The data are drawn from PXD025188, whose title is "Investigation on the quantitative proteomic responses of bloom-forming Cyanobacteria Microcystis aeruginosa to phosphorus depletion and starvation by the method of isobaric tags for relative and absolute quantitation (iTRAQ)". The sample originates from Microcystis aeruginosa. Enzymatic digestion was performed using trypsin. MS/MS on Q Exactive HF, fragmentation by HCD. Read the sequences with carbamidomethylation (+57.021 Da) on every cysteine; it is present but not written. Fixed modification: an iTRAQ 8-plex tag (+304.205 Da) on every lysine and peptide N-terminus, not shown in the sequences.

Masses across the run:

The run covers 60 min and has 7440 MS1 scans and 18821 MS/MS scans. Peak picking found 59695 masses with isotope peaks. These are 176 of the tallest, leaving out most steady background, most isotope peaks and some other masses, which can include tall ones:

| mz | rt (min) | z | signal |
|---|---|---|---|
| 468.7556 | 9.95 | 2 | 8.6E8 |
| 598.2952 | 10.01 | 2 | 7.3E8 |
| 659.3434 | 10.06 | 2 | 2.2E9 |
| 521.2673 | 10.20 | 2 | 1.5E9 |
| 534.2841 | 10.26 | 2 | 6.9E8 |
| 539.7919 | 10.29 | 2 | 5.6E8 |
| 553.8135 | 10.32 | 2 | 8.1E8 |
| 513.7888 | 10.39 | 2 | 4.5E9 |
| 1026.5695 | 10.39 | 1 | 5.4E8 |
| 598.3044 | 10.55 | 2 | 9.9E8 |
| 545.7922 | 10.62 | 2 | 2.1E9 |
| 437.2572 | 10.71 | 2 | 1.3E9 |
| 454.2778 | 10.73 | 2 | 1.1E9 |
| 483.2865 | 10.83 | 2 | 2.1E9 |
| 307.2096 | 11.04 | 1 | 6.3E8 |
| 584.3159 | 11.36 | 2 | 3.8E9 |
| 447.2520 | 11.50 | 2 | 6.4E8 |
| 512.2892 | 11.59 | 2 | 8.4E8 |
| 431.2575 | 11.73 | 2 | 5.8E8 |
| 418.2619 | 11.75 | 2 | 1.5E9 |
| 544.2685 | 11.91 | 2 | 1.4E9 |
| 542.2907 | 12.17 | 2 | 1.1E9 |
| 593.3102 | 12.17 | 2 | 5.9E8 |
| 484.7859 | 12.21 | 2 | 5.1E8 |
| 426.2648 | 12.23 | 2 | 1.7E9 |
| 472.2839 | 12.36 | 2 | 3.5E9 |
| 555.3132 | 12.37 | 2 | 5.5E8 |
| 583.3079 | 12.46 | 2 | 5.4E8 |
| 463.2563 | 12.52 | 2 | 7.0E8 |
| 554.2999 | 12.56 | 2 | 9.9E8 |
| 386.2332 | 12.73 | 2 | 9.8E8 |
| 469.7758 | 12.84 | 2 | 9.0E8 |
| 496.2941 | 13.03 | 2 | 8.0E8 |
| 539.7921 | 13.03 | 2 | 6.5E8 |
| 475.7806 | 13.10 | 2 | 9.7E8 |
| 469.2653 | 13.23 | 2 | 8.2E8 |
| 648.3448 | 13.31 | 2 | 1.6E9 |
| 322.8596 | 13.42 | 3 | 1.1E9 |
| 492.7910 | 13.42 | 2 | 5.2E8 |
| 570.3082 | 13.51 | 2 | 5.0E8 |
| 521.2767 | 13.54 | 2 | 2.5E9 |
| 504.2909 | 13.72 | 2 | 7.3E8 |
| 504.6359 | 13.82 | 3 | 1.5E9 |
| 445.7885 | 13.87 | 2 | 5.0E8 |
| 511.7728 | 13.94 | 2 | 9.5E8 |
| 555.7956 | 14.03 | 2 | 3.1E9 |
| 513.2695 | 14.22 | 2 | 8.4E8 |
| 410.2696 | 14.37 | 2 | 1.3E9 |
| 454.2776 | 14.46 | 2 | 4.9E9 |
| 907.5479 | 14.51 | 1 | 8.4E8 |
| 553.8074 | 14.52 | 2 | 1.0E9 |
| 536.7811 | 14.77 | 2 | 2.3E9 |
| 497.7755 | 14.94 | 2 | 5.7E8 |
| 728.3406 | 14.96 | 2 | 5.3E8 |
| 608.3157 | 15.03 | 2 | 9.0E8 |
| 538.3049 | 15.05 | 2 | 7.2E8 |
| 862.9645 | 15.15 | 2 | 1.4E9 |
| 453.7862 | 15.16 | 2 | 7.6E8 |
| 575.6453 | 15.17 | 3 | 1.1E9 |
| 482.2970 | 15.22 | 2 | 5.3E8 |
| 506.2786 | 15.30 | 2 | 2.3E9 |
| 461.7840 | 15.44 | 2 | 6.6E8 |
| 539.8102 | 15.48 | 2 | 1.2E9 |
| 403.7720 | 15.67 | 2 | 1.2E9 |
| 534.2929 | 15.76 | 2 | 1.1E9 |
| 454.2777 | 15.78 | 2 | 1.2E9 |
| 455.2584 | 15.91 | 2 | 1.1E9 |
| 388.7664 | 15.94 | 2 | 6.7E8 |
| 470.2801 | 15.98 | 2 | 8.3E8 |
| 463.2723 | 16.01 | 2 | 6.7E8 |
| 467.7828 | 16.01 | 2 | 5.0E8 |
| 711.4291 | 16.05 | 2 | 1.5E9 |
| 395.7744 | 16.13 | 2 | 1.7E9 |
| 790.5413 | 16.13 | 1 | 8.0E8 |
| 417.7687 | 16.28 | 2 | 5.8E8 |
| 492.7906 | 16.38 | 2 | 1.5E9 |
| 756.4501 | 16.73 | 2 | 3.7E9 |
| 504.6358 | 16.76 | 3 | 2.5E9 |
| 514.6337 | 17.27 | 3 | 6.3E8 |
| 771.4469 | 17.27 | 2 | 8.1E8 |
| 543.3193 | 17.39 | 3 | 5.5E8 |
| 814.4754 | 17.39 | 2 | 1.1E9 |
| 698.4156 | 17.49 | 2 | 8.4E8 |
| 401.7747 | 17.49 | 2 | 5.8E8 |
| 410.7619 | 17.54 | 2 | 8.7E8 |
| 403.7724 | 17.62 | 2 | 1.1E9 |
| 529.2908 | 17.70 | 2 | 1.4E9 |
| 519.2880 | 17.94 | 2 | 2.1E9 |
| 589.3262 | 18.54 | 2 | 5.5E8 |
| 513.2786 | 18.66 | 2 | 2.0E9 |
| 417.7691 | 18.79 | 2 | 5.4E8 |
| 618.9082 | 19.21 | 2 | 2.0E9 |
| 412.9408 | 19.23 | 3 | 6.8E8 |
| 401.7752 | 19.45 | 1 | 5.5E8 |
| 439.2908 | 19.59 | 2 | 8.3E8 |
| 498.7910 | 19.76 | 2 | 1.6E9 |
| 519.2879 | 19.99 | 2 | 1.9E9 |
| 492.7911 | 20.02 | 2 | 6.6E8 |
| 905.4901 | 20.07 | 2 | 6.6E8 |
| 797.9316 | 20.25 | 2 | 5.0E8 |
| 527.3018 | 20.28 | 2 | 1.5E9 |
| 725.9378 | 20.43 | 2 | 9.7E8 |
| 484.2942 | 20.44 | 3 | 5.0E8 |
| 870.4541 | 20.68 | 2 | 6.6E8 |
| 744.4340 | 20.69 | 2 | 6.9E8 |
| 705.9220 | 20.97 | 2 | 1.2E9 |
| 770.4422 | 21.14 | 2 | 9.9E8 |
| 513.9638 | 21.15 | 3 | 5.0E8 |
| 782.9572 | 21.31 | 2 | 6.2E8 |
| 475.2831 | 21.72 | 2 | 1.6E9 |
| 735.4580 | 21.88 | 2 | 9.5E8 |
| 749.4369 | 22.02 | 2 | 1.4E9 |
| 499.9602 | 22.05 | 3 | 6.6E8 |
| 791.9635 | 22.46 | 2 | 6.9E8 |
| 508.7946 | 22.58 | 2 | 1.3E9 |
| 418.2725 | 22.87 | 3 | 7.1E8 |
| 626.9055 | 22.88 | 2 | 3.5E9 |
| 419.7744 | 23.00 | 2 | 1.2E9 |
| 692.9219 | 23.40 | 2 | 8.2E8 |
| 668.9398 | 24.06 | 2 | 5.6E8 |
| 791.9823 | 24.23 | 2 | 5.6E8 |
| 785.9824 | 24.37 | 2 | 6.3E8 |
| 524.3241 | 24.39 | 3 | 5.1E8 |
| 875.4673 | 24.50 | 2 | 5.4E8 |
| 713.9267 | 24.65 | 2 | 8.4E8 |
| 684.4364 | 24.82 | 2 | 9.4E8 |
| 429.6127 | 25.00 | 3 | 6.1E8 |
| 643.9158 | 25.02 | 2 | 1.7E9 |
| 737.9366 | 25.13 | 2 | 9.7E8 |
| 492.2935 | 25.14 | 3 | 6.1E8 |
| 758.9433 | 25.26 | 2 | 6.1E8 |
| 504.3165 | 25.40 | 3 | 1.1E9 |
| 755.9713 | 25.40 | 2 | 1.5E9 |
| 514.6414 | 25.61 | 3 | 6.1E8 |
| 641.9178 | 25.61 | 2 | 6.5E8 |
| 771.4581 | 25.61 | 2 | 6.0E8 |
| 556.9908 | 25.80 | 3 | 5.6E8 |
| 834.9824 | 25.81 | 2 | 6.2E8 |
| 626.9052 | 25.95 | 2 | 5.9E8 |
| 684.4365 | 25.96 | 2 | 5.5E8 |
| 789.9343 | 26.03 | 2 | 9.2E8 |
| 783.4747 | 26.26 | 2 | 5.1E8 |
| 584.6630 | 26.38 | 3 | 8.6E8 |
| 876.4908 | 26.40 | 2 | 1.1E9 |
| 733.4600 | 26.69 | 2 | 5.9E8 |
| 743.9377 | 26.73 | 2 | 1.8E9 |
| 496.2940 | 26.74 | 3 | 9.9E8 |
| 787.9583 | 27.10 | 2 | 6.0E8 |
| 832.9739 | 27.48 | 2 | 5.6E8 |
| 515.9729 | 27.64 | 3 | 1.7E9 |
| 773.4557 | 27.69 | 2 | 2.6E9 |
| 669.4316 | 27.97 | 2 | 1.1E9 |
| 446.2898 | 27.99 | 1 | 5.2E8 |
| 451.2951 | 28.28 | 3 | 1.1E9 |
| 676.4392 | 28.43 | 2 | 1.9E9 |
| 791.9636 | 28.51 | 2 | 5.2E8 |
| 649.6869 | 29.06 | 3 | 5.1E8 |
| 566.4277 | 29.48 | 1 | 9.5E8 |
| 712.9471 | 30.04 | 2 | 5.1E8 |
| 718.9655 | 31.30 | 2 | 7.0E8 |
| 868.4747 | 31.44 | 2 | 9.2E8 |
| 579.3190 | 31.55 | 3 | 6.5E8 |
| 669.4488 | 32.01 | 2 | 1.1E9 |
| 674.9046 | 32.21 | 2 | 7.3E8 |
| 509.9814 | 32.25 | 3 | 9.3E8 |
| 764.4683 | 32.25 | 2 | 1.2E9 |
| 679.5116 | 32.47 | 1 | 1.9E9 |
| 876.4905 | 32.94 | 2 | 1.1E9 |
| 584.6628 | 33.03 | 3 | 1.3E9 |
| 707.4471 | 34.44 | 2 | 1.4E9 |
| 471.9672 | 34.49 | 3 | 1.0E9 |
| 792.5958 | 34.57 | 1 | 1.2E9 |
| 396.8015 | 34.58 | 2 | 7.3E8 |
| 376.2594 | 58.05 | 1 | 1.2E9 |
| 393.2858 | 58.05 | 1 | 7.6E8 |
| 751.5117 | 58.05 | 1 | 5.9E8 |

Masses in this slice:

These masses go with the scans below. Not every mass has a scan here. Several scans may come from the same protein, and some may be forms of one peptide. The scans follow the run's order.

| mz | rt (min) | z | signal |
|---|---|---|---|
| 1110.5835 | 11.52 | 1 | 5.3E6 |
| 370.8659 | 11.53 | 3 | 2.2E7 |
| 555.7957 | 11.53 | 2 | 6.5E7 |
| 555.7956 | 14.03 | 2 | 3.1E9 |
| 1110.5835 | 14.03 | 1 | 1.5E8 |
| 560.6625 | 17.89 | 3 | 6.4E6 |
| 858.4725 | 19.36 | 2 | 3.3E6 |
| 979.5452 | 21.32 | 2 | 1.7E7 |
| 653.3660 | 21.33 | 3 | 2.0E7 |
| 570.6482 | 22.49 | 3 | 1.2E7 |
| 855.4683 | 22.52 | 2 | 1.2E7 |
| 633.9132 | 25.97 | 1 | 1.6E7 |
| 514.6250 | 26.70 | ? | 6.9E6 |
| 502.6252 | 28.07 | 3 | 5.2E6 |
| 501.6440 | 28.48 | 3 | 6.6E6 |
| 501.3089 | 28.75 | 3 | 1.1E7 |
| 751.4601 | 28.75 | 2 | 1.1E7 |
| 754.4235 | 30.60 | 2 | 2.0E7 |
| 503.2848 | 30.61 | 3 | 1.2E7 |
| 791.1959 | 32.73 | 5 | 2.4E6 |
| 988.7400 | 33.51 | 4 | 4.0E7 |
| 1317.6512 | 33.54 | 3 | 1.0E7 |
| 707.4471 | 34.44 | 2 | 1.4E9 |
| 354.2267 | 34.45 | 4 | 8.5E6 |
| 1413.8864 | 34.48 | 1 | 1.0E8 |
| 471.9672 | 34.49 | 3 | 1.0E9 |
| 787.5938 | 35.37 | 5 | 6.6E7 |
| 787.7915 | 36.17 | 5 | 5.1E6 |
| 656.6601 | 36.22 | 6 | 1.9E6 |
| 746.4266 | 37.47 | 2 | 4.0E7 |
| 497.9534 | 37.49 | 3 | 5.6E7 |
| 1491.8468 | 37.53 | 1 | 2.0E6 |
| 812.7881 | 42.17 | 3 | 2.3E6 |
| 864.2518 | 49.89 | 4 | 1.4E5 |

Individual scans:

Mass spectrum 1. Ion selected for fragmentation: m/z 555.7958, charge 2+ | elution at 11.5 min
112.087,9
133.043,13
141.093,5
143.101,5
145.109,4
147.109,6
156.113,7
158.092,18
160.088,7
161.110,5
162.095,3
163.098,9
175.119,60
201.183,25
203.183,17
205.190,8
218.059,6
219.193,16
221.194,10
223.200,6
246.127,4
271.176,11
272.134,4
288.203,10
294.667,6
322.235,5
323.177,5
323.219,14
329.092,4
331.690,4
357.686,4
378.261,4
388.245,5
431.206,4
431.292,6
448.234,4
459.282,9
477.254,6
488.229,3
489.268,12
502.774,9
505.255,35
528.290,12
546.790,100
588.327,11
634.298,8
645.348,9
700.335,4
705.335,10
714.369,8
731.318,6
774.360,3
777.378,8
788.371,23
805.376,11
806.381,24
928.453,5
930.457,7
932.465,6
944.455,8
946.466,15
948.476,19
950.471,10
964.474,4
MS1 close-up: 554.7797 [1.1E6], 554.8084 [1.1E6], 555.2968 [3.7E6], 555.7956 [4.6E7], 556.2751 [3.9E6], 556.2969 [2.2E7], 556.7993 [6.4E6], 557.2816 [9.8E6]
Putative peptide: TAEGCLR, 95%
Protein: thioredoxin-dependent peroxiredoxin (MAE_35830, B0JNH5)
Interpreted peaks: 546.79: prec-H2O²⁺ | 175.12: y1 | 505.26: y4 | 158.09: y1-NH3 | 133.04: imm(C(cam)) | 805.38: b5-H2O | 271.18: y2-NH3 | 588.33: b3-H2O | 705.34: y6 | 288.20: y2 | 645.35: b4-H2O | 112.09: imm(R-NH3) | 634.30: y5 | 218.06: internal GC | 431.21: y3-NH3 | 378.26: a1 | 448.23: y3 | 488.23: y4-NH3

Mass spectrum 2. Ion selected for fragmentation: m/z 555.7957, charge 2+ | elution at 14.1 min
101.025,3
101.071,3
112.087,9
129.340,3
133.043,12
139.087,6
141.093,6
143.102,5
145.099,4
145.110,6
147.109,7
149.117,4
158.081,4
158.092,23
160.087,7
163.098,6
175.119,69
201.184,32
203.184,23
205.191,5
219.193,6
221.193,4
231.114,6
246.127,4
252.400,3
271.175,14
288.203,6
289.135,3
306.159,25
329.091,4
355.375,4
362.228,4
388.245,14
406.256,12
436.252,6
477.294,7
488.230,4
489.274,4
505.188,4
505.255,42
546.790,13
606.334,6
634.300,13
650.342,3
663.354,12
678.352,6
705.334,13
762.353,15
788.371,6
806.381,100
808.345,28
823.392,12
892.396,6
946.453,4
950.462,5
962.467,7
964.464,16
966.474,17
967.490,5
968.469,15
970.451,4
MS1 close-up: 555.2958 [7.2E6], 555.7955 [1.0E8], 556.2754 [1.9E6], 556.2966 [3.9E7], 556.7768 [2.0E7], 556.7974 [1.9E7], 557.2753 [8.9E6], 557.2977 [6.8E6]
The same precursor as scan 1, but 3 min later. The peaks in common include scan 1's y1, y2, y4, y5 and y6.
Putative peptide: TAEGCLR, 85%
Protein: thioredoxin-dependent peroxiredoxin (MAE_35830, B0JNH5)
Interpreted peaks: 175.12: y1 | 505.26: y4 | 158.09: y1-NH3 | 271.18: y2-NH3 | 705.33: y6 | 634.30: y5 | 546.79: prec-H2O²⁺ | 133.04: imm(C(cam)) | 663.35: b4 | 406.26: b1 | 823.39: b5 | 112.09: imm(R-NH3) | 477.29: b2 | 288.20: y2 | 606.33: b3 | 488.23: y4-NH3

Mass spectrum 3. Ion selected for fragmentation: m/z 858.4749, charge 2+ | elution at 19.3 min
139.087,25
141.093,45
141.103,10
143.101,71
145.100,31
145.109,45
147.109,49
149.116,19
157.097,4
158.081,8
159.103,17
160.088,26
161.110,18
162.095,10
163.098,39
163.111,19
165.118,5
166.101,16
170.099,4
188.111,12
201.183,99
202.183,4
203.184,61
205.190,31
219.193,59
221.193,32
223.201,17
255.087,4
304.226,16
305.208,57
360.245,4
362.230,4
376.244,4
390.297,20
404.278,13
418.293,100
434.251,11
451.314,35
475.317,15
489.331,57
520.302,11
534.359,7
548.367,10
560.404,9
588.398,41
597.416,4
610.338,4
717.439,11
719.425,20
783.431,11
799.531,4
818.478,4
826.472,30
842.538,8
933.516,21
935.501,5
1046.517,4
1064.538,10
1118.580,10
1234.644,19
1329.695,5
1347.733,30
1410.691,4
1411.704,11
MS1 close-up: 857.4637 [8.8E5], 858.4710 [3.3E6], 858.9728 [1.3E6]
Putative peptide: IAVETDGQM[Oxidation]K, 85%
Protein: NADH-dependent glutamate synthase large subunit (gltB, B0JQB9)
Interpreted peaks: 418.29: b1 | 305.21: intact tag | 489.33: b2 | 588.40: b3 | 451.31: y1 | 826.47: prec-CH4SO²⁺ | 933.52: b6 | 390.30: a1 | 719.43: y4-CH4SO | 1234.64: y9-CH4SO | 783.43: y4 | 717.44: b4 | 1118.58: b8 | 1064.54: y7-CH4SO | 560.40: a3 | 935.50: y6-CH4SO | 818.48: b5

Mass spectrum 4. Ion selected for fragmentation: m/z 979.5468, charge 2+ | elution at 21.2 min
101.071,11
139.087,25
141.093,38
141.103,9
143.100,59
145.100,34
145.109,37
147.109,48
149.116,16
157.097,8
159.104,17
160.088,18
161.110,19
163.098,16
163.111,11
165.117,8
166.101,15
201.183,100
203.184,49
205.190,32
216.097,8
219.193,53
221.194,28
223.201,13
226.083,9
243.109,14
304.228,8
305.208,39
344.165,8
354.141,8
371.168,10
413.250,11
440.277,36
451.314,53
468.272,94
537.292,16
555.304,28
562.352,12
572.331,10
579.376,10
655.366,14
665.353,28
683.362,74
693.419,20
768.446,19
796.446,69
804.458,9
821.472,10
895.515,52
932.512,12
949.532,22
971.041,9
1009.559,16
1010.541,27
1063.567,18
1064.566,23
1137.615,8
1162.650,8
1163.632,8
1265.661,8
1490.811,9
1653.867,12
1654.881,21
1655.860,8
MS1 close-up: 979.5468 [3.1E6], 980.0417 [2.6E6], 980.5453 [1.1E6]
Putative peptide: YSQLVNQQNQK, 99%
Protein: NADH-dependent glutamate synthase large subunit (gltB, B0JQB9)
Interpreted peaks: 468.27: b1 | 683.36: b3 | 796.45: b4 | 451.31: y1 | 895.52: b5 | 440.28: a1 | 665.35: b3-H2O | 555.30: b2 | 1064.57: y6 iso1 | 949.53: y5 | 693.42: y3 | 768.45: a4 | 1063.57: y6 | 1009.56: b6 | 537.29: b2-H2O | 655.37: a3 | 243.11: internal NQ | 932.51: y5-NH3 | 562.35: y2-NH3 | 101.07: imm(Q) | 579.38: y2 | 821.47: y4 | 371.17: internal NQQ | 971.04: prec-NH3²⁺ | 804.46: y4-NH3 | 1490.81: y10 | 1265.66: b8 | 216.10: internal SQ | 1162.65: y7 | 1137.62: b7

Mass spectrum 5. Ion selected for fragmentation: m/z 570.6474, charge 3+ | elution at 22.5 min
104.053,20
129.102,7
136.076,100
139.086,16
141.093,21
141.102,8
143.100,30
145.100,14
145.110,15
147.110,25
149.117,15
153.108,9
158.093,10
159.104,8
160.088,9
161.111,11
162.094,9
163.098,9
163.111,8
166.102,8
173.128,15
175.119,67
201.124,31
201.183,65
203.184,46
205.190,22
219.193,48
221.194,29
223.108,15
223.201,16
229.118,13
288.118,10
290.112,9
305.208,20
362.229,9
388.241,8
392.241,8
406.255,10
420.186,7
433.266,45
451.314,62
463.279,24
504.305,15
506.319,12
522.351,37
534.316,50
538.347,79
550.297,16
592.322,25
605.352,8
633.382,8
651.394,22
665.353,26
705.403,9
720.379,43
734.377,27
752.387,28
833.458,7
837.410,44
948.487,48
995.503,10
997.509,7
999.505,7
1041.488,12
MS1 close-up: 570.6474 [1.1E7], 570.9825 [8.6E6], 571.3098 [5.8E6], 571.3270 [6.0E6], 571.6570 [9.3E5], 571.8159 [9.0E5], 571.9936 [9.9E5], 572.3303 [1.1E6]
Putative peptide: TGAMSYGSISK, 99%
Protein: NADH-dependent glutamate synthase large subunit (gltB, B0JQB9)
Interpreted peaks: 136.08: imm(Y) | 538.35: y2 | 451.31: y1 | 534.32: b3 | 752.39: b5 | 734.38: b5-H2O | 665.35: b4 | 463.28: b2 | 104.05: imm(M) | 1041.49: b8-H2O | 506.32: a3 | 406.26: b1

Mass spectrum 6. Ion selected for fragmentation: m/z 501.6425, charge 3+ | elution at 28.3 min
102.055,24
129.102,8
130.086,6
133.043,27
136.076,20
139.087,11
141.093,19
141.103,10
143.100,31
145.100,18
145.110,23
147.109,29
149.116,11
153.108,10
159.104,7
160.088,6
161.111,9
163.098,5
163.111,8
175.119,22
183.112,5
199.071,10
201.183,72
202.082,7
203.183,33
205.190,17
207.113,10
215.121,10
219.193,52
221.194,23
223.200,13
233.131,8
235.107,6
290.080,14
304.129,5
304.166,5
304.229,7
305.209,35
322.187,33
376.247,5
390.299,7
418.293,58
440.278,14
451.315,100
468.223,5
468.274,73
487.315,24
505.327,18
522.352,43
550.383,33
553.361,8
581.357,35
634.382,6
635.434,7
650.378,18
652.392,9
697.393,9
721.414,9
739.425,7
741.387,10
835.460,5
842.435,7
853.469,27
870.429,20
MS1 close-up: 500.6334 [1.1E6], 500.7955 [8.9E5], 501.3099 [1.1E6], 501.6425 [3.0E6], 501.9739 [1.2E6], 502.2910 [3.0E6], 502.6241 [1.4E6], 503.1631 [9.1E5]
Putative peptide: ISFSNVVK selected as M+1, 99%
Protein: arsenite-transporting ATPase (MAE_37190, B0JNW1)
Interpreted peaks: 451.32: y1 | 418.29: b1 | 305.21: intact tag | 550.38: y2 | 853.47: b5 | 487.32: b2-H2O | 505.33: b2 | 652.39: b3 | 721.41: b4-H2O | 390.30: a1 | 739.43: b4 | 634.38: b3-H2O | 835.46: b5-H2O

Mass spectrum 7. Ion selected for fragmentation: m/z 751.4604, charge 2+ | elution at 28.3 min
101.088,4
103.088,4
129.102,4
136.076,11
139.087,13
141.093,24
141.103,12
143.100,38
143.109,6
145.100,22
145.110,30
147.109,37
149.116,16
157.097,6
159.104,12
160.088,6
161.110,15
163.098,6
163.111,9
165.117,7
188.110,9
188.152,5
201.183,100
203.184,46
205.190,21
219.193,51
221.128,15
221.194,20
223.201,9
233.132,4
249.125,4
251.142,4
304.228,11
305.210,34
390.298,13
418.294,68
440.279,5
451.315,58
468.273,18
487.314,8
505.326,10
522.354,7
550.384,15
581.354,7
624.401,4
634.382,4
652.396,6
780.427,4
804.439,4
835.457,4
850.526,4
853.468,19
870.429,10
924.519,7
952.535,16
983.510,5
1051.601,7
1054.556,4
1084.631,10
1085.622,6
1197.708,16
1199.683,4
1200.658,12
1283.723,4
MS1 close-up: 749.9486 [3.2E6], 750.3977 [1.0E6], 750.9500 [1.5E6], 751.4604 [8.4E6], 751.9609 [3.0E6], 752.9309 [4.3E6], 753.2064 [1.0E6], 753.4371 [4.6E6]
Putative peptide: ISFSNVVK, 99%
Protein: arsenite-transporting ATPase (MAE_37190, B0JNW1)
Interpreted peaks: 418.29: b1 | 451.32: y1 | 305.21: intact tag | 853.47: b5 | 952.54: b6 | 550.38: y2 | 390.30: a1 | 505.33: b2 | 1084.63: y7 | 487.31: b2-H2O | 1051.60: b7 | 652.40: b3 | 634.38: b3-H2O | 835.46: b5-H2O | 624.40: a3 | 850.53: y5

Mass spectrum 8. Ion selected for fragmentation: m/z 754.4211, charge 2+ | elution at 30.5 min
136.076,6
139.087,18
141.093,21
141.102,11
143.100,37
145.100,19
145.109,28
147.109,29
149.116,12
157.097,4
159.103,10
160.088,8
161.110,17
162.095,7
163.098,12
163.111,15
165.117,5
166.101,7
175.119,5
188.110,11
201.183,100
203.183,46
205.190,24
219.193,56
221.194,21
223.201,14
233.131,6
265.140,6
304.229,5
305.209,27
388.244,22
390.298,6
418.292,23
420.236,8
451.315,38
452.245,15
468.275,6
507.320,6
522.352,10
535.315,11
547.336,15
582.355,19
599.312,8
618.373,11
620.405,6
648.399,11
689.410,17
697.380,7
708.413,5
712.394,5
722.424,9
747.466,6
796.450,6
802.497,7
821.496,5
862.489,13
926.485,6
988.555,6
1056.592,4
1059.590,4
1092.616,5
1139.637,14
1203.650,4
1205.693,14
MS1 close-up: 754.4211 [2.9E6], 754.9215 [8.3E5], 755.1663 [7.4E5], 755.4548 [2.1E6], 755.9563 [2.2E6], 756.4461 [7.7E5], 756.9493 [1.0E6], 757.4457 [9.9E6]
Putative peptide: M[Oxidation]FLVDMK, 90%
Protein: NADH-dependent glutamate synthase large subunit (gltB, B0JQB9)
Interpreted peaks: 451.32: y1 | 305.21: intact tag | 582.36: y2 | 452.25: b1 | 862.49: b5-CH4SO | 535.32: b2-CH4SO | 648.40: b3-CH4SO | 722.42: prec-CH4SO²⁺ | 599.31: b2 | 697.38: y3 | 747.47: b4-CH4SO | 926.49: b5 | 796.45: y4 | 712.39: b3 | 1056.59: y6

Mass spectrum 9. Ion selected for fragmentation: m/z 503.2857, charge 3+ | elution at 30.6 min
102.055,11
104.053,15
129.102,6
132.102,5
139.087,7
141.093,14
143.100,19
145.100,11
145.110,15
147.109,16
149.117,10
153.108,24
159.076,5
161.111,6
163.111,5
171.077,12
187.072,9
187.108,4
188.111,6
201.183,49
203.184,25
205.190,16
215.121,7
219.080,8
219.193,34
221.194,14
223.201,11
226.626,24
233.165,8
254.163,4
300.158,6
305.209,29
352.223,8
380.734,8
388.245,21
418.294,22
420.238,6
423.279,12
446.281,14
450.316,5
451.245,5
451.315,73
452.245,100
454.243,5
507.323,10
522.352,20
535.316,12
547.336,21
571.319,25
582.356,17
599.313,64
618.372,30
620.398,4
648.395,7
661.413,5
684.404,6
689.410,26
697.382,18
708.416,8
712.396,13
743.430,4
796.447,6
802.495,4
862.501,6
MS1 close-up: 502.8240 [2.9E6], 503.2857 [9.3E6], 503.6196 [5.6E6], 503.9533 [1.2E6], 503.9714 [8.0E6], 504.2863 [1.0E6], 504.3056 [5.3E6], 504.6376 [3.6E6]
Same neutral mass as scan 8, in a different charge state and at about the same time. Recurring here: scan 8's b1, b2, b3, y1, y2, y3 and y4.
Putative peptide: M[Oxidation]FLVDMK, 99%
Protein: NADH-dependent glutamate synthase large subunit (gltB, B0JQB9)
Interpreted peaks: 452.25: b1 | 451.32: y1 | 599.31: b2 | 305.21: intact tag | 571.32: a2 | 697.38: y3 | 582.36: y2 | 104.05: imm(M) | 712.40: b3 | 535.32: b2-CH4SO | 648.40: b3-CH4SO | 684.40: a3 | 796.45: y4

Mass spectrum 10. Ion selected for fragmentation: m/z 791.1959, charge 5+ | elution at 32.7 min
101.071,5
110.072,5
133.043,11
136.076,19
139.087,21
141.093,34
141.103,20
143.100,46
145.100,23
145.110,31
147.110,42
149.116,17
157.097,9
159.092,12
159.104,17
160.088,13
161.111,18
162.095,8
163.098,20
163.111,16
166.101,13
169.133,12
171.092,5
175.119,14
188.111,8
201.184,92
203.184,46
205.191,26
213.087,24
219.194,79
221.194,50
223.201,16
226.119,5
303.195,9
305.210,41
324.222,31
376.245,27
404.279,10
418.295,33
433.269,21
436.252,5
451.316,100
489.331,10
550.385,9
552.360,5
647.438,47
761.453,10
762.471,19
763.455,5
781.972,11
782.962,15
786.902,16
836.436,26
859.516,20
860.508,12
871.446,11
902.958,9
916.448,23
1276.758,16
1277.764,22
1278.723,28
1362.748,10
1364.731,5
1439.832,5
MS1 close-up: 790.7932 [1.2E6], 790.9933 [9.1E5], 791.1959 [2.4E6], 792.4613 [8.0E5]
Putative peptide: AIQYVQSHPDEVCPAGWQEGDATM[Oxidation]VPDPVK selected as M+3, 85%
Protein: thioredoxin-dependent peroxiredoxin (MAE_35830, B0JNH5)
Interpreted peaks: 451.32: y1 | 647.44: y3 | 305.21: intact tag | 324.22: y3²⁺ | 376.25: b1 | 836.44: b12²⁺ | 916.45: b13²⁺ | 859.52: y5 | 762.47: y4 | 136.08: imm(Y) | 786.90: b11²⁺ | 159.09: imm(W) | 133.04: imm(C(cam)) | 489.33: b2 | 550.39: y2 | 110.07: imm(H) | 226.12: internal PAG | 101.07: imm(Q)

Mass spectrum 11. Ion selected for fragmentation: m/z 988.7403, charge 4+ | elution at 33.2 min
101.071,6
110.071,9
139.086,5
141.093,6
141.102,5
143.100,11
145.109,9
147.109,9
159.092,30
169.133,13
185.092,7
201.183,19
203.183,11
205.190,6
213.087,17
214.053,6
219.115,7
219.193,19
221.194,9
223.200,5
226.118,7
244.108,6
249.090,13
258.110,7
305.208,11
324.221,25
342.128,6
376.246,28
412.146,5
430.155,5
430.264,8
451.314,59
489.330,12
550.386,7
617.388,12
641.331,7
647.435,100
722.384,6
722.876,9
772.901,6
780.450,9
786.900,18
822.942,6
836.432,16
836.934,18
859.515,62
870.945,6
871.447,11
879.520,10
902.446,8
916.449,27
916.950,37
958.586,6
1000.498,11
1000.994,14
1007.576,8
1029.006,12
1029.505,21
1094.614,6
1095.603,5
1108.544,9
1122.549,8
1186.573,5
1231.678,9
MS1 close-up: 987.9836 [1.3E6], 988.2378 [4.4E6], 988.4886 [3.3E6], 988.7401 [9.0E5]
Putative peptide: AIQYVQSHPDEVCPAGWQEGDATM[Oxidation]VPDPVK selected as M+3, 95%
Protein: thioredoxin-dependent peroxiredoxin (MAE_35830, B0JNH5)
Interpreted peaks: 647.44: y3 | 859.52: y5 | 451.31: y1 | 916.95: b13²⁺ iso1 | 159.09: imm(W) | 376.25: b1 | 916.45: b13²⁺ | 324.22: y3²⁺ | 1029.51: b16²⁺ iso1 | 836.93: b12²⁺ iso1 | 786.90: b11²⁺ | 213.09: internal PD | 836.43: b12²⁺ | 1000.99: b15²⁺ iso1 | 249.09: internal TM[Oxidation] | 617.39: b3 | 1029.01: b16²⁺ | 489.33: b2 | 1000.50: b15²⁺ | 879.52: b5 | 1231.68: b8 | 110.07: imm(H) | 780.45: b4 | 1007.58: b6 | 430.26: y5²⁺ | 258.11: internal QE | 185.09: internal PD-CO | 550.39: y2 | 226.12: internal PAG | 1094.61: b7 | 958.59: y6 | 342.13: internal PDE | 722.38: b10²⁺ | 101.07: imm(Q) | 244.11: internal GW | 430.16: internal QEGD

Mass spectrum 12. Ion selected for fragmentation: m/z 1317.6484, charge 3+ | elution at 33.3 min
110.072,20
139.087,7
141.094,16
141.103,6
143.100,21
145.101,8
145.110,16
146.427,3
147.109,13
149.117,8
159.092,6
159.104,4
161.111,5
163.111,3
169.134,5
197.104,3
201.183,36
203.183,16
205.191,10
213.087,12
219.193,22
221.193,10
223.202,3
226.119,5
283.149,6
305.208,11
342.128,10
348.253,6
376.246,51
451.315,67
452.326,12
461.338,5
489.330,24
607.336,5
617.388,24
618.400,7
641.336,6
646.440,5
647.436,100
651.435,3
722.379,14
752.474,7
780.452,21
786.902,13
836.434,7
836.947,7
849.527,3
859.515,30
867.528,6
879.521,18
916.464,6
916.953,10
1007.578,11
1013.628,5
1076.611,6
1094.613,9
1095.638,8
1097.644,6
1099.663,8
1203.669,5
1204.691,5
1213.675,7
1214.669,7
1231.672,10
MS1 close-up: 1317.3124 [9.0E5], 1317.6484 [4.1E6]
Putative peptide: AIQYVQSHPDEVCPAGWQEGDATM[Oxidation]VPDPVK selected as M+2, 95%
Protein: thioredoxin-dependent peroxiredoxin (MAE_35830, B0JNH5)
Interpreted peaks: 647.44: y3 | 451.32: y1 | 376.25: b1 | 859.52: y5 | 617.39: b3 | 489.33: b2 | 780.45: b4 | 110.07: imm(H) | 879.52: b5 | 722.38: b10²⁺ | 786.90: b11²⁺ | 213.09: internal PD | 1007.58: b6 | 1231.67: b8 | 342.13: internal PDE | 1094.61: b7 | 1214.67: b8-H2O iso1 | 1213.68: b8-H2O | 836.43: b12²⁺ | 348.25: a1 | 159.09: imm(W) | 1076.61: b7-H2O | 461.34: a2 | 226.12: internal PAG | 1203.67: a8 | 607.34: b8-H2O²⁺

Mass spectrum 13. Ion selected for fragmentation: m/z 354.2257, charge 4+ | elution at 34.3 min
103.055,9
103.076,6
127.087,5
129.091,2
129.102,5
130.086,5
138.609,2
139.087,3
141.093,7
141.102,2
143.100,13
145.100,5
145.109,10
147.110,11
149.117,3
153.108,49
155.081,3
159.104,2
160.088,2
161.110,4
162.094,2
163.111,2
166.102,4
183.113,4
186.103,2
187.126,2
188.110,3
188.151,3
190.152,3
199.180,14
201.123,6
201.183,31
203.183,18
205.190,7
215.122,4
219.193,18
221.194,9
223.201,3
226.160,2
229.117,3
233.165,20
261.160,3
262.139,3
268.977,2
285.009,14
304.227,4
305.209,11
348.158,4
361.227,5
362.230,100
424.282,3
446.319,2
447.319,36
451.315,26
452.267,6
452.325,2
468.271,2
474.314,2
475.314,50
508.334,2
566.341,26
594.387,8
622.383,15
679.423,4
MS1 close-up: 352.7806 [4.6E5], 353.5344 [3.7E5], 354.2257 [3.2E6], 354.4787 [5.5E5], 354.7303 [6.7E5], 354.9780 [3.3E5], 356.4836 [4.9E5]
Putative peptide: GLFIIDK, 98%
Protein: thioredoxin-dependent peroxiredoxin (MAE_35830, B0JNH5)
Interpreted peaks: 362.23: b1 | 475.31: b2 | 447.32: a2 | 451.32: y1 | 566.34: y2 | 233.17: internal LF-CO | 622.38: b3 | 305.21: intact tag | 594.39: a3 | 201.12: internal ID-CO | 679.42: y3 | 229.12: internal ID | 261.16: internal LF | 226.16: y1²⁺

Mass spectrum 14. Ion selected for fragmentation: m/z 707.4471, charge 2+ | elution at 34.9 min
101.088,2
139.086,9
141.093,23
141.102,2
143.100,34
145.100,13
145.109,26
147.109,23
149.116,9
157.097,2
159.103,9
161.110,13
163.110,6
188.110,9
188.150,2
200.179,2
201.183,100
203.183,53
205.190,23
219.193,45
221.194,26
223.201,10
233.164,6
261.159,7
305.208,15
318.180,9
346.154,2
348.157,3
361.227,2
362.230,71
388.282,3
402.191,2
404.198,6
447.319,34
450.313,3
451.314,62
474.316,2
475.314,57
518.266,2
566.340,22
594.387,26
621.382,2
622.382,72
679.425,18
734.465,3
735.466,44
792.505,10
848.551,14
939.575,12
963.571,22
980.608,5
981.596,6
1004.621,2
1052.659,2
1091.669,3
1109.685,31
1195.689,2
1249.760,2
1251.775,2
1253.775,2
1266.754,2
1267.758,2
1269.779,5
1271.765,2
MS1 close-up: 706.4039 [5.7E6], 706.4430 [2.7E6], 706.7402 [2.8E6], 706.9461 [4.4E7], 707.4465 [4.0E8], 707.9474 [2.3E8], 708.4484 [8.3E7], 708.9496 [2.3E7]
The same neutral mass as scan 13, in a different charge state. Recurring here: that scan's b1, b2, b3, y1, y2 and y3.
Putative peptide: GLFIIDK, 99%
Protein: thioredoxin-dependent peroxiredoxin (MAE_35830, B0JNH5)
Interpreted peaks: 622.38: b3 | 362.23: b1 | 451.31: y1 | 475.31: b2 | 735.47: b4 | 447.32: a2 | 594.39: a3 | 566.34: y2 | 963.57: b6 | 679.43: y3 | 305.21: intact tag | 848.55: b5 | 939.58: y5 | 792.51: y4 | 261.16: internal LF | 233.16: internal LF-CO | 1052.66: y6

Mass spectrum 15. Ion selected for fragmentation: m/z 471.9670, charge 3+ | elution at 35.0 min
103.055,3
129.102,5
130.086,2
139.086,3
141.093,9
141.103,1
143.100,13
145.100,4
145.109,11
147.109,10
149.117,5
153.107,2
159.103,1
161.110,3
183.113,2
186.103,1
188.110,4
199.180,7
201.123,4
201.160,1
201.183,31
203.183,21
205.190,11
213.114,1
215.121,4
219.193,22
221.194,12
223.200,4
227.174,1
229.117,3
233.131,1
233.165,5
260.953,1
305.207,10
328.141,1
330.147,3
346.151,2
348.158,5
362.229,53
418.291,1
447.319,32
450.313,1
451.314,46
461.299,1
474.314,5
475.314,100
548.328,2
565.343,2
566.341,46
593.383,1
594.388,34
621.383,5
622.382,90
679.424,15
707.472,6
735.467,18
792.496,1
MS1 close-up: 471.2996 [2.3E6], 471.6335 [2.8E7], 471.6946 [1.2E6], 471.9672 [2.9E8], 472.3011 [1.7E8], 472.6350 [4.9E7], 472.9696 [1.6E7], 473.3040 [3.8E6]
The same neutral mass as scan 14, at another charge and at about the same time. The peaks in common include that scan's b1, b2, b3, b4, y1, y2 and y3.
Putative peptide: GLFIIDK, 98%
Protein: thioredoxin-dependent peroxiredoxin (MAE_35830, B0JNH5)
Interpreted peaks: 475.31: b2 | 622.38: b3 | 362.23: b1 | 451.31: y1 | 566.34: y2 | 594.39: a3 | 447.32: a2 | 735.47: b4 | 679.42: y3 | 199.18: internal II-CO | 707.47: a4 | 201.12: internal ID-CO | 229.12: internal ID | 548.33: y2-H2O | 227.17: internal II

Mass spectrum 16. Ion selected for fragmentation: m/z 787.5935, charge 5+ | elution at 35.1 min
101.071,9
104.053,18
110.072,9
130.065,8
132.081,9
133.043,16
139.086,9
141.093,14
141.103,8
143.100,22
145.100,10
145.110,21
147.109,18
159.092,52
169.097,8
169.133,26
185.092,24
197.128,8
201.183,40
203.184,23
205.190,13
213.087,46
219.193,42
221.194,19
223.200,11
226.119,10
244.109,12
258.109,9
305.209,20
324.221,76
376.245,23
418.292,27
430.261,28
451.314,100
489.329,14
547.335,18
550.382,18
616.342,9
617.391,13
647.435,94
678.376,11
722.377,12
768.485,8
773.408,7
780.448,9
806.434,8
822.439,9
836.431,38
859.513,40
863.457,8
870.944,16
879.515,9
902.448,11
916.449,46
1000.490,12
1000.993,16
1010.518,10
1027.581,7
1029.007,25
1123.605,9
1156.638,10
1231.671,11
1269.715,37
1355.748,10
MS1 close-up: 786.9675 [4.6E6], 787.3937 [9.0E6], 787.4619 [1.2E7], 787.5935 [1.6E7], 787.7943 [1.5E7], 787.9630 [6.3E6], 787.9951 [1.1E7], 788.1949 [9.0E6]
Putative peptide: AIQYVQSHPDEVCPAGWQEGDATMVPDPVK selected as M+1, 95%
Protein: thioredoxin-dependent peroxiredoxin (MAE_35830, B0JNH5)
Interpreted peaks: 451.31: y1 | 647.44: y3 | 324.22: y3²⁺ | 159.09: imm(W) | 213.09: internal PD | 916.45: b13²⁺ | 859.51: y5 | 836.43: b12²⁺ | 430.26: y5²⁺ | 169.13: internal VP-CO | 1029.01: b16²⁺ | 185.09: internal PD-CO | 376.25: b1 | 305.21: intact tag | 104.05: imm(M) | 550.38: y2 | 133.04: imm(C(cam)) | 1000.99: b15²⁺ iso1 | 489.33: b2 | 617.39: b3 | 1000.49: b15²⁺ | 722.38: b10²⁺ | 1231.67: b8 | 226.12: internal PAG | 110.07: imm(H) | 780.45: b4 | 101.07: imm(Q) | 616.34: b8²⁺ | 879.52: b5 | 258.11: internal QE | 141.10: internal PA-CO | 197.13: internal VP | 169.10: internal PA

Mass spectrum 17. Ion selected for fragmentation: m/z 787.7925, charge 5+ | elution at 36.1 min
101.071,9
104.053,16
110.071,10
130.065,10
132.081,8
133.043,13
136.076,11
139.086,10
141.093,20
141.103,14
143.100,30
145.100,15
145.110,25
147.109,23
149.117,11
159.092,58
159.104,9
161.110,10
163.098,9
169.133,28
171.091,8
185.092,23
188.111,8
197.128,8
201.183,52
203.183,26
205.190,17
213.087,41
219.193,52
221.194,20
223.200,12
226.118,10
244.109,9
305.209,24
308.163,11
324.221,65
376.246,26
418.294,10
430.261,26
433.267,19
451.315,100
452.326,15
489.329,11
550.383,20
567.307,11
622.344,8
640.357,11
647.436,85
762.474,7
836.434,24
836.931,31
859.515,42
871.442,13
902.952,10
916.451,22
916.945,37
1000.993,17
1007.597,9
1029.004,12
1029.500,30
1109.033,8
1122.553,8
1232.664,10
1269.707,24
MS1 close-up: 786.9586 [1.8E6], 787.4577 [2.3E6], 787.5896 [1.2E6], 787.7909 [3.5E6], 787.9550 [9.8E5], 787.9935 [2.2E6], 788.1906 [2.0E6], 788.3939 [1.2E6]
Putative peptide: AIQYVQSHPDEVCPAGWQEGDATMVPDPVK selected as M+2, 70%; or AIQYVQ[Deamidated]SHPDEVCPAGWQEGDATMVPDPVK selected as M+1, 10%; or AIQ[Deamidated]YVQSHPDEVCPAGWQEGDATMVPDPVK selected as M+1, 5%
The 1 Da shift has two readings: isotope or deamidation.
Protein: thioredoxin-dependent peroxiredoxin (MAE_35830, B0JNH5)
Interpreted peaks for the leading candidate: 451.32: y1 | 647.44: y3 | 324.22: y3²⁺ | 159.09: imm(W) | 859.52: y5 | 213.09: internal PD | 836.93: y13-H2O²⁺ | 1029.50: b16²⁺ iso1 | 169.13: internal VP-CO | 376.25: b1 | 430.26: y5²⁺ | 836.43: b12²⁺ | 305.21: intact tag | 185.09: internal PD-CO | 916.45: b13²⁺ | 550.38: y2 | 104.05: imm(M) | 133.04: imm(C(cam)) | 1029.00: b16²⁺ | 489.33: b2 | 136.08: imm(Y) | 110.07: imm(H) | 226.12: internal PAG | 244.11: internal GW | 1007.60: b6 | 101.07: imm(Q) | 197.13: internal VP | 1122.55: y18-H2O²⁺ | 622.34: y9-H2O²⁺ | 762.47: y4

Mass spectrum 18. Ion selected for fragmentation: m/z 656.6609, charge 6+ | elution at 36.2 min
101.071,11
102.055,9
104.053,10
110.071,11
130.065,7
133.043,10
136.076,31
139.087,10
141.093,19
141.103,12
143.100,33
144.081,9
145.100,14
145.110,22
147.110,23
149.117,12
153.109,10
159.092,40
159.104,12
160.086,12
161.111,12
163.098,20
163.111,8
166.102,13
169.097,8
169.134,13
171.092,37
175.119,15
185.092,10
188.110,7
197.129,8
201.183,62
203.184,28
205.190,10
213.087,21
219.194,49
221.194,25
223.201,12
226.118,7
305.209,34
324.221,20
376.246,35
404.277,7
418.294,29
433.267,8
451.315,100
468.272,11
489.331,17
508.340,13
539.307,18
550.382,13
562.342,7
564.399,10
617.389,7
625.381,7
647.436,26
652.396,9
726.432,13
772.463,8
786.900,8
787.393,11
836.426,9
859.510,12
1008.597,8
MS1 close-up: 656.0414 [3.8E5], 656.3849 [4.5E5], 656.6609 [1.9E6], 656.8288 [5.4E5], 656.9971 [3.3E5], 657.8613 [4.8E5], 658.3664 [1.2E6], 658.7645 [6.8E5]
Putative peptide: AIQYVQSHPDEVCPAGWQEGDATMVPDPVK selected as M+2, 85%
Protein: thioredoxin-dependent peroxiredoxin (MAE_35830, B0JNH5)
Interpreted peaks: 451.32: y1 | 159.09: imm(W) | 376.25: b1 | 305.21: intact tag | 136.08: imm(Y) | 647.44: y3 | 324.22: y3²⁺ | 489.33: b2 | 550.38: y2 | 859.51: y5 | 787.39: prec⁵⁺ | 110.07: imm(H) | 101.07: imm(Q) | 104.05: imm(M) | 133.04: imm(C(cam)) | 102.06: imm(E) | 836.43: b12²⁺ | 786.90: b11²⁺ | 617.39: b3 | 226.12: internal PAG

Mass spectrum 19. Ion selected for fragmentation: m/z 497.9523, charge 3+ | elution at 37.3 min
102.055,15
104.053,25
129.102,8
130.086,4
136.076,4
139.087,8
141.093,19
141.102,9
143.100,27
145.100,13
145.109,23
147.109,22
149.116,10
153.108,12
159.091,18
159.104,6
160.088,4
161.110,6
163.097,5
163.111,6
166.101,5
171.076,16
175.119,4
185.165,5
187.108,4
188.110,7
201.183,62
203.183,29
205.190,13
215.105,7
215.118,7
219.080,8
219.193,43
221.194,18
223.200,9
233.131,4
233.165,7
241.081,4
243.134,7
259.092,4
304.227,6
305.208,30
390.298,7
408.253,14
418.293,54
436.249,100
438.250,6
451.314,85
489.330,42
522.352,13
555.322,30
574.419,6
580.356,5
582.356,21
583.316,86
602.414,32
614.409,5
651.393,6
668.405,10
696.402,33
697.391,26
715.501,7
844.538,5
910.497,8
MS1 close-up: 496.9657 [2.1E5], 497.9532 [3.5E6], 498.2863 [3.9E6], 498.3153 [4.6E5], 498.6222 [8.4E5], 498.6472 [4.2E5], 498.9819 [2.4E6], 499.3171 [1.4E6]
Against scan 8, this peptide measures about 15.99 Da lighter. Shared peaks include scan 8's y1, y2 and y3. Moved by the same mass: that scan's b1 to 436.25, b2 to 583.32, b3 to 696.40, b5 to 910.50.
Putative peptide: MFLVDMK, 99%
Protein: NADH-dependent glutamate synthase large subunit (gltB, B0JQB9)
Interpreted peaks: 436.25: b1 | 583.32: b2 | 451.31: y1 | 696.40: b3 | 555.32: a2 | 305.21: intact tag | 697.39: y3 | 104.05: imm(M) | 582.36: y2 | 408.25: a1 | 668.41: a3 | 910.50: b5

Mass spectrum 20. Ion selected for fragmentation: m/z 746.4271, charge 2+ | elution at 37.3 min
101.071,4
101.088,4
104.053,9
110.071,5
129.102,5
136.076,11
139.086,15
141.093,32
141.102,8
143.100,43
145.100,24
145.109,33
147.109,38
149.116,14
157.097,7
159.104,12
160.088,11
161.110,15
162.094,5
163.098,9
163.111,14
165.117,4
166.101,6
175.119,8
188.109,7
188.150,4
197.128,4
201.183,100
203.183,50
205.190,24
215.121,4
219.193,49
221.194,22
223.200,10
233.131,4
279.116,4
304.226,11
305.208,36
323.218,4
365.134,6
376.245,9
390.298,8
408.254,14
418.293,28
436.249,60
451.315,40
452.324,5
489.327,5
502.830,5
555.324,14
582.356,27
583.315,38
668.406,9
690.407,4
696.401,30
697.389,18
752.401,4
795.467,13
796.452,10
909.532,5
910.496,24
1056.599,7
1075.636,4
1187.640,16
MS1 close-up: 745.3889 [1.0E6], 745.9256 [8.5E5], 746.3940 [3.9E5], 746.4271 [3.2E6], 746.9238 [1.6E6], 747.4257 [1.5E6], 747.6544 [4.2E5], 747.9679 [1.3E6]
Same neutral mass as scan 19, at another charge and at about the same time. Shared peaks include that scan's b1, b2, b3, b5, y1 and y2.
Putative peptide: MFLVDMK, 99%
Protein: NADH-dependent glutamate synthase large subunit (gltB, B0JQB9)
Interpreted peaks: 436.25: b1 | 451.32: y1 | 583.32: b2 | 305.21: intact tag | 696.40: b3 | 582.36: y2 | 910.50: b5 | 555.32: a2 | 408.25: a1 | 795.47: b4 | 796.45: y4 | 104.05: imm(M) | 668.41: a3 | 1056.60: y6 | 909.53: y5

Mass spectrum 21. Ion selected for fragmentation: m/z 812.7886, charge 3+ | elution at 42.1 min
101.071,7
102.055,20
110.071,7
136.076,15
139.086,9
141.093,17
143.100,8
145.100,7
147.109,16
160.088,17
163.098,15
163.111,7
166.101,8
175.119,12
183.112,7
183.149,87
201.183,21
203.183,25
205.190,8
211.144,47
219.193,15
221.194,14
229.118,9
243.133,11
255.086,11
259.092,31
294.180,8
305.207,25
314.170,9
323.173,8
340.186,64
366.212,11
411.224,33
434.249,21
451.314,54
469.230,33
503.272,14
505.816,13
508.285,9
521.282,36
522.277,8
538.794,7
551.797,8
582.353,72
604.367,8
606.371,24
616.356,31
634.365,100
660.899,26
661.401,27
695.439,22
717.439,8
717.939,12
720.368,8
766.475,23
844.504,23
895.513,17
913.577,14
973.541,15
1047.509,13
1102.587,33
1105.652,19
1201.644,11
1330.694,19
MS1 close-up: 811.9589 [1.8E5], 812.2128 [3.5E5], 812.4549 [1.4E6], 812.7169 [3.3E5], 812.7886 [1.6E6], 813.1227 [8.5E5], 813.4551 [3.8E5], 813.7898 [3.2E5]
Putative peptide: ESIPIEEVEPIEAIMK selected as M+1, 99%
Protein: NADH-dependent glutamate synthase large subunit (gltB, B0JQB9)
Interpreted peaks: 634.37: b3 | 582.35: y2 | 340.19: internal PIE | 451.31: y1 | 521.28: b2 | 1102.59: b7 | 616.36: b3-H2O | 305.21: intact tag | 606.37: a3 | 844.50: b5 | 766.48: y4 | 695.44: y3 | 434.25: b1 | 102.06: imm(E) | 1105.65: y7 | 1330.69: b9 | 895.51: y5 | 973.54: b6 | 503.27: b2-H2O | 1201.64: b8 | 314.17: internal IEA

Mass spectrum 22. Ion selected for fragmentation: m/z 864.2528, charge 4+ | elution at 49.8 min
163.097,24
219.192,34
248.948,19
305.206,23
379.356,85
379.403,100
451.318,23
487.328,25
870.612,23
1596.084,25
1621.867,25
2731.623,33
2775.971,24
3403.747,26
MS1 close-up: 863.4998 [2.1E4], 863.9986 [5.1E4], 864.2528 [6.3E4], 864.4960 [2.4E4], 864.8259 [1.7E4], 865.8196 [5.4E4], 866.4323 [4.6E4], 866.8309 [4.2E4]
Putative peptide: not identified

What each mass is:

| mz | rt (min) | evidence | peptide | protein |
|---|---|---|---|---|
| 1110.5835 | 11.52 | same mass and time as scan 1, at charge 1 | TAEGCLR | thioredoxin-dependent peroxiredoxin (B0JNH5) |
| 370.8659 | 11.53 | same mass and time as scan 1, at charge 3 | TAEGCLR | thioredoxin-dependent peroxiredoxin (B0JNH5) |
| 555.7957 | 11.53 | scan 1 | TAEGCLR | thioredoxin-dependent peroxiredoxin (B0JNH5) |
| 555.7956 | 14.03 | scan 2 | TAEGCLR | thioredoxin-dependent peroxiredoxin (B0JNH5) |
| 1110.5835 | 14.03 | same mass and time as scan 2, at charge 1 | TAEGCLR | thioredoxin-dependent peroxiredoxin (B0JNH5) |
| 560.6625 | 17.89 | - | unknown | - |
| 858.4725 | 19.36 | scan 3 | IAVETDGQM[Oxidation]K | gltB |
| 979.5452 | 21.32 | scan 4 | YSQLVNQQNQK | gltB |
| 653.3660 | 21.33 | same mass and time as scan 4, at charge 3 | YSQLVNQQNQK | gltB |
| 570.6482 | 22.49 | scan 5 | TGAMSYGSISK | gltB |
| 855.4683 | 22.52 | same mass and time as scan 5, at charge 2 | TGAMSYGSISK | gltB |
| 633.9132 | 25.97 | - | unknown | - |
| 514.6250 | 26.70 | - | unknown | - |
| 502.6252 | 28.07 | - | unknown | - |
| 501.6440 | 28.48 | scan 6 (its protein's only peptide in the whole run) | ISFSNVVK selected as M+1 | arsenite-transporting ATPase (B0JNW1) (rests on one peptide) |
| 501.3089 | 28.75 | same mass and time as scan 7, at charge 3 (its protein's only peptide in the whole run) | ISFSNVVK | arsenite-transporting ATPase (B0JNW1) (rests on one peptide) |
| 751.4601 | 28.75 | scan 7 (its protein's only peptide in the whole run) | ISFSNVVK | arsenite-transporting ATPase (B0JNW1) (rests on one peptide) |
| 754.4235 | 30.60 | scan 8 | M[Oxidation]FLVDMK | gltB |
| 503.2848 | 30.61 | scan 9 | M[Oxidation]FLVDMK | gltB |
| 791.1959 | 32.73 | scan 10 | AIQYVQSHPDEVCPAGWQEGDATM[Oxidation]VPDPVK selected as M+3 | thioredoxin-dependent peroxiredoxin (B0JNH5) |
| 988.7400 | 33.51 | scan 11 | AIQYVQSHPDEVCPAGWQEGDATM[Oxidation]VPDPVK selected as M+3 | thioredoxin-dependent peroxiredoxin (B0JNH5) |
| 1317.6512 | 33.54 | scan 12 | AIQYVQSHPDEVCPAGWQEGDATM[Oxidation]VPDPVK selected as M+2 | thioredoxin-dependent peroxiredoxin (B0JNH5) |
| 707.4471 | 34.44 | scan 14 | GLFIIDK | thioredoxin-dependent peroxiredoxin (B0JNH5) |
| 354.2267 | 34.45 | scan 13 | GLFIIDK | thioredoxin-dependent peroxiredoxin (B0JNH5) |
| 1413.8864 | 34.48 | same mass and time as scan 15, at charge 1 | GLFIIDK | thioredoxin-dependent peroxiredoxin (B0JNH5) |
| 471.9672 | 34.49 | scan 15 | GLFIIDK | thioredoxin-dependent peroxiredoxin (B0JNH5) |
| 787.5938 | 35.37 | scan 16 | AIQYVQSHPDEVCPAGWQEGDATMVPDPVK selected as M+1 | thioredoxin-dependent peroxiredoxin (B0JNH5) |
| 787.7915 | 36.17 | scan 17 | AIQYVQSHPDEVCPAGWQEGDATMVPDPVK selected as M+2 (uncertain) | thioredoxin-dependent peroxiredoxin (B0JNH5) |
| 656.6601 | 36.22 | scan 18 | AIQYVQSHPDEVCPAGWQEGDATMVPDPVK selected as M+2 | thioredoxin-dependent peroxiredoxin (B0JNH5) |
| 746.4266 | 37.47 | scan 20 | MFLVDMK | gltB |
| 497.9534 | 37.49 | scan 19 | MFLVDMK | gltB |
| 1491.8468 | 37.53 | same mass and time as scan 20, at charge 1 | MFLVDMK | gltB |
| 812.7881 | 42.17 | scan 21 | ESIPIEEVEPIEAIMK selected as M+1 | gltB |
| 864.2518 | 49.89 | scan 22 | unknown | - |

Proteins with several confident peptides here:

- Scans 1, 2, 10, 11, 12, 13, 14, 15, 16, 17 and 18: 3 peptides of thioredoxin-dependent peroxiredoxin (MAE_35830, B0JNH5). These scans cover residues 2-8, 129-135 and 162-191 of its 199 residues.
- Scans 3, 4, 5, 8, 9, 19, 20 and 21: 5 peptides of NADH-dependent glutamate synthase large subunit (gltB, B0JQB9). These scans cover residues 411-417, 834-844, 858-873, 877-887 and 1088-1097 of its 1524 residues.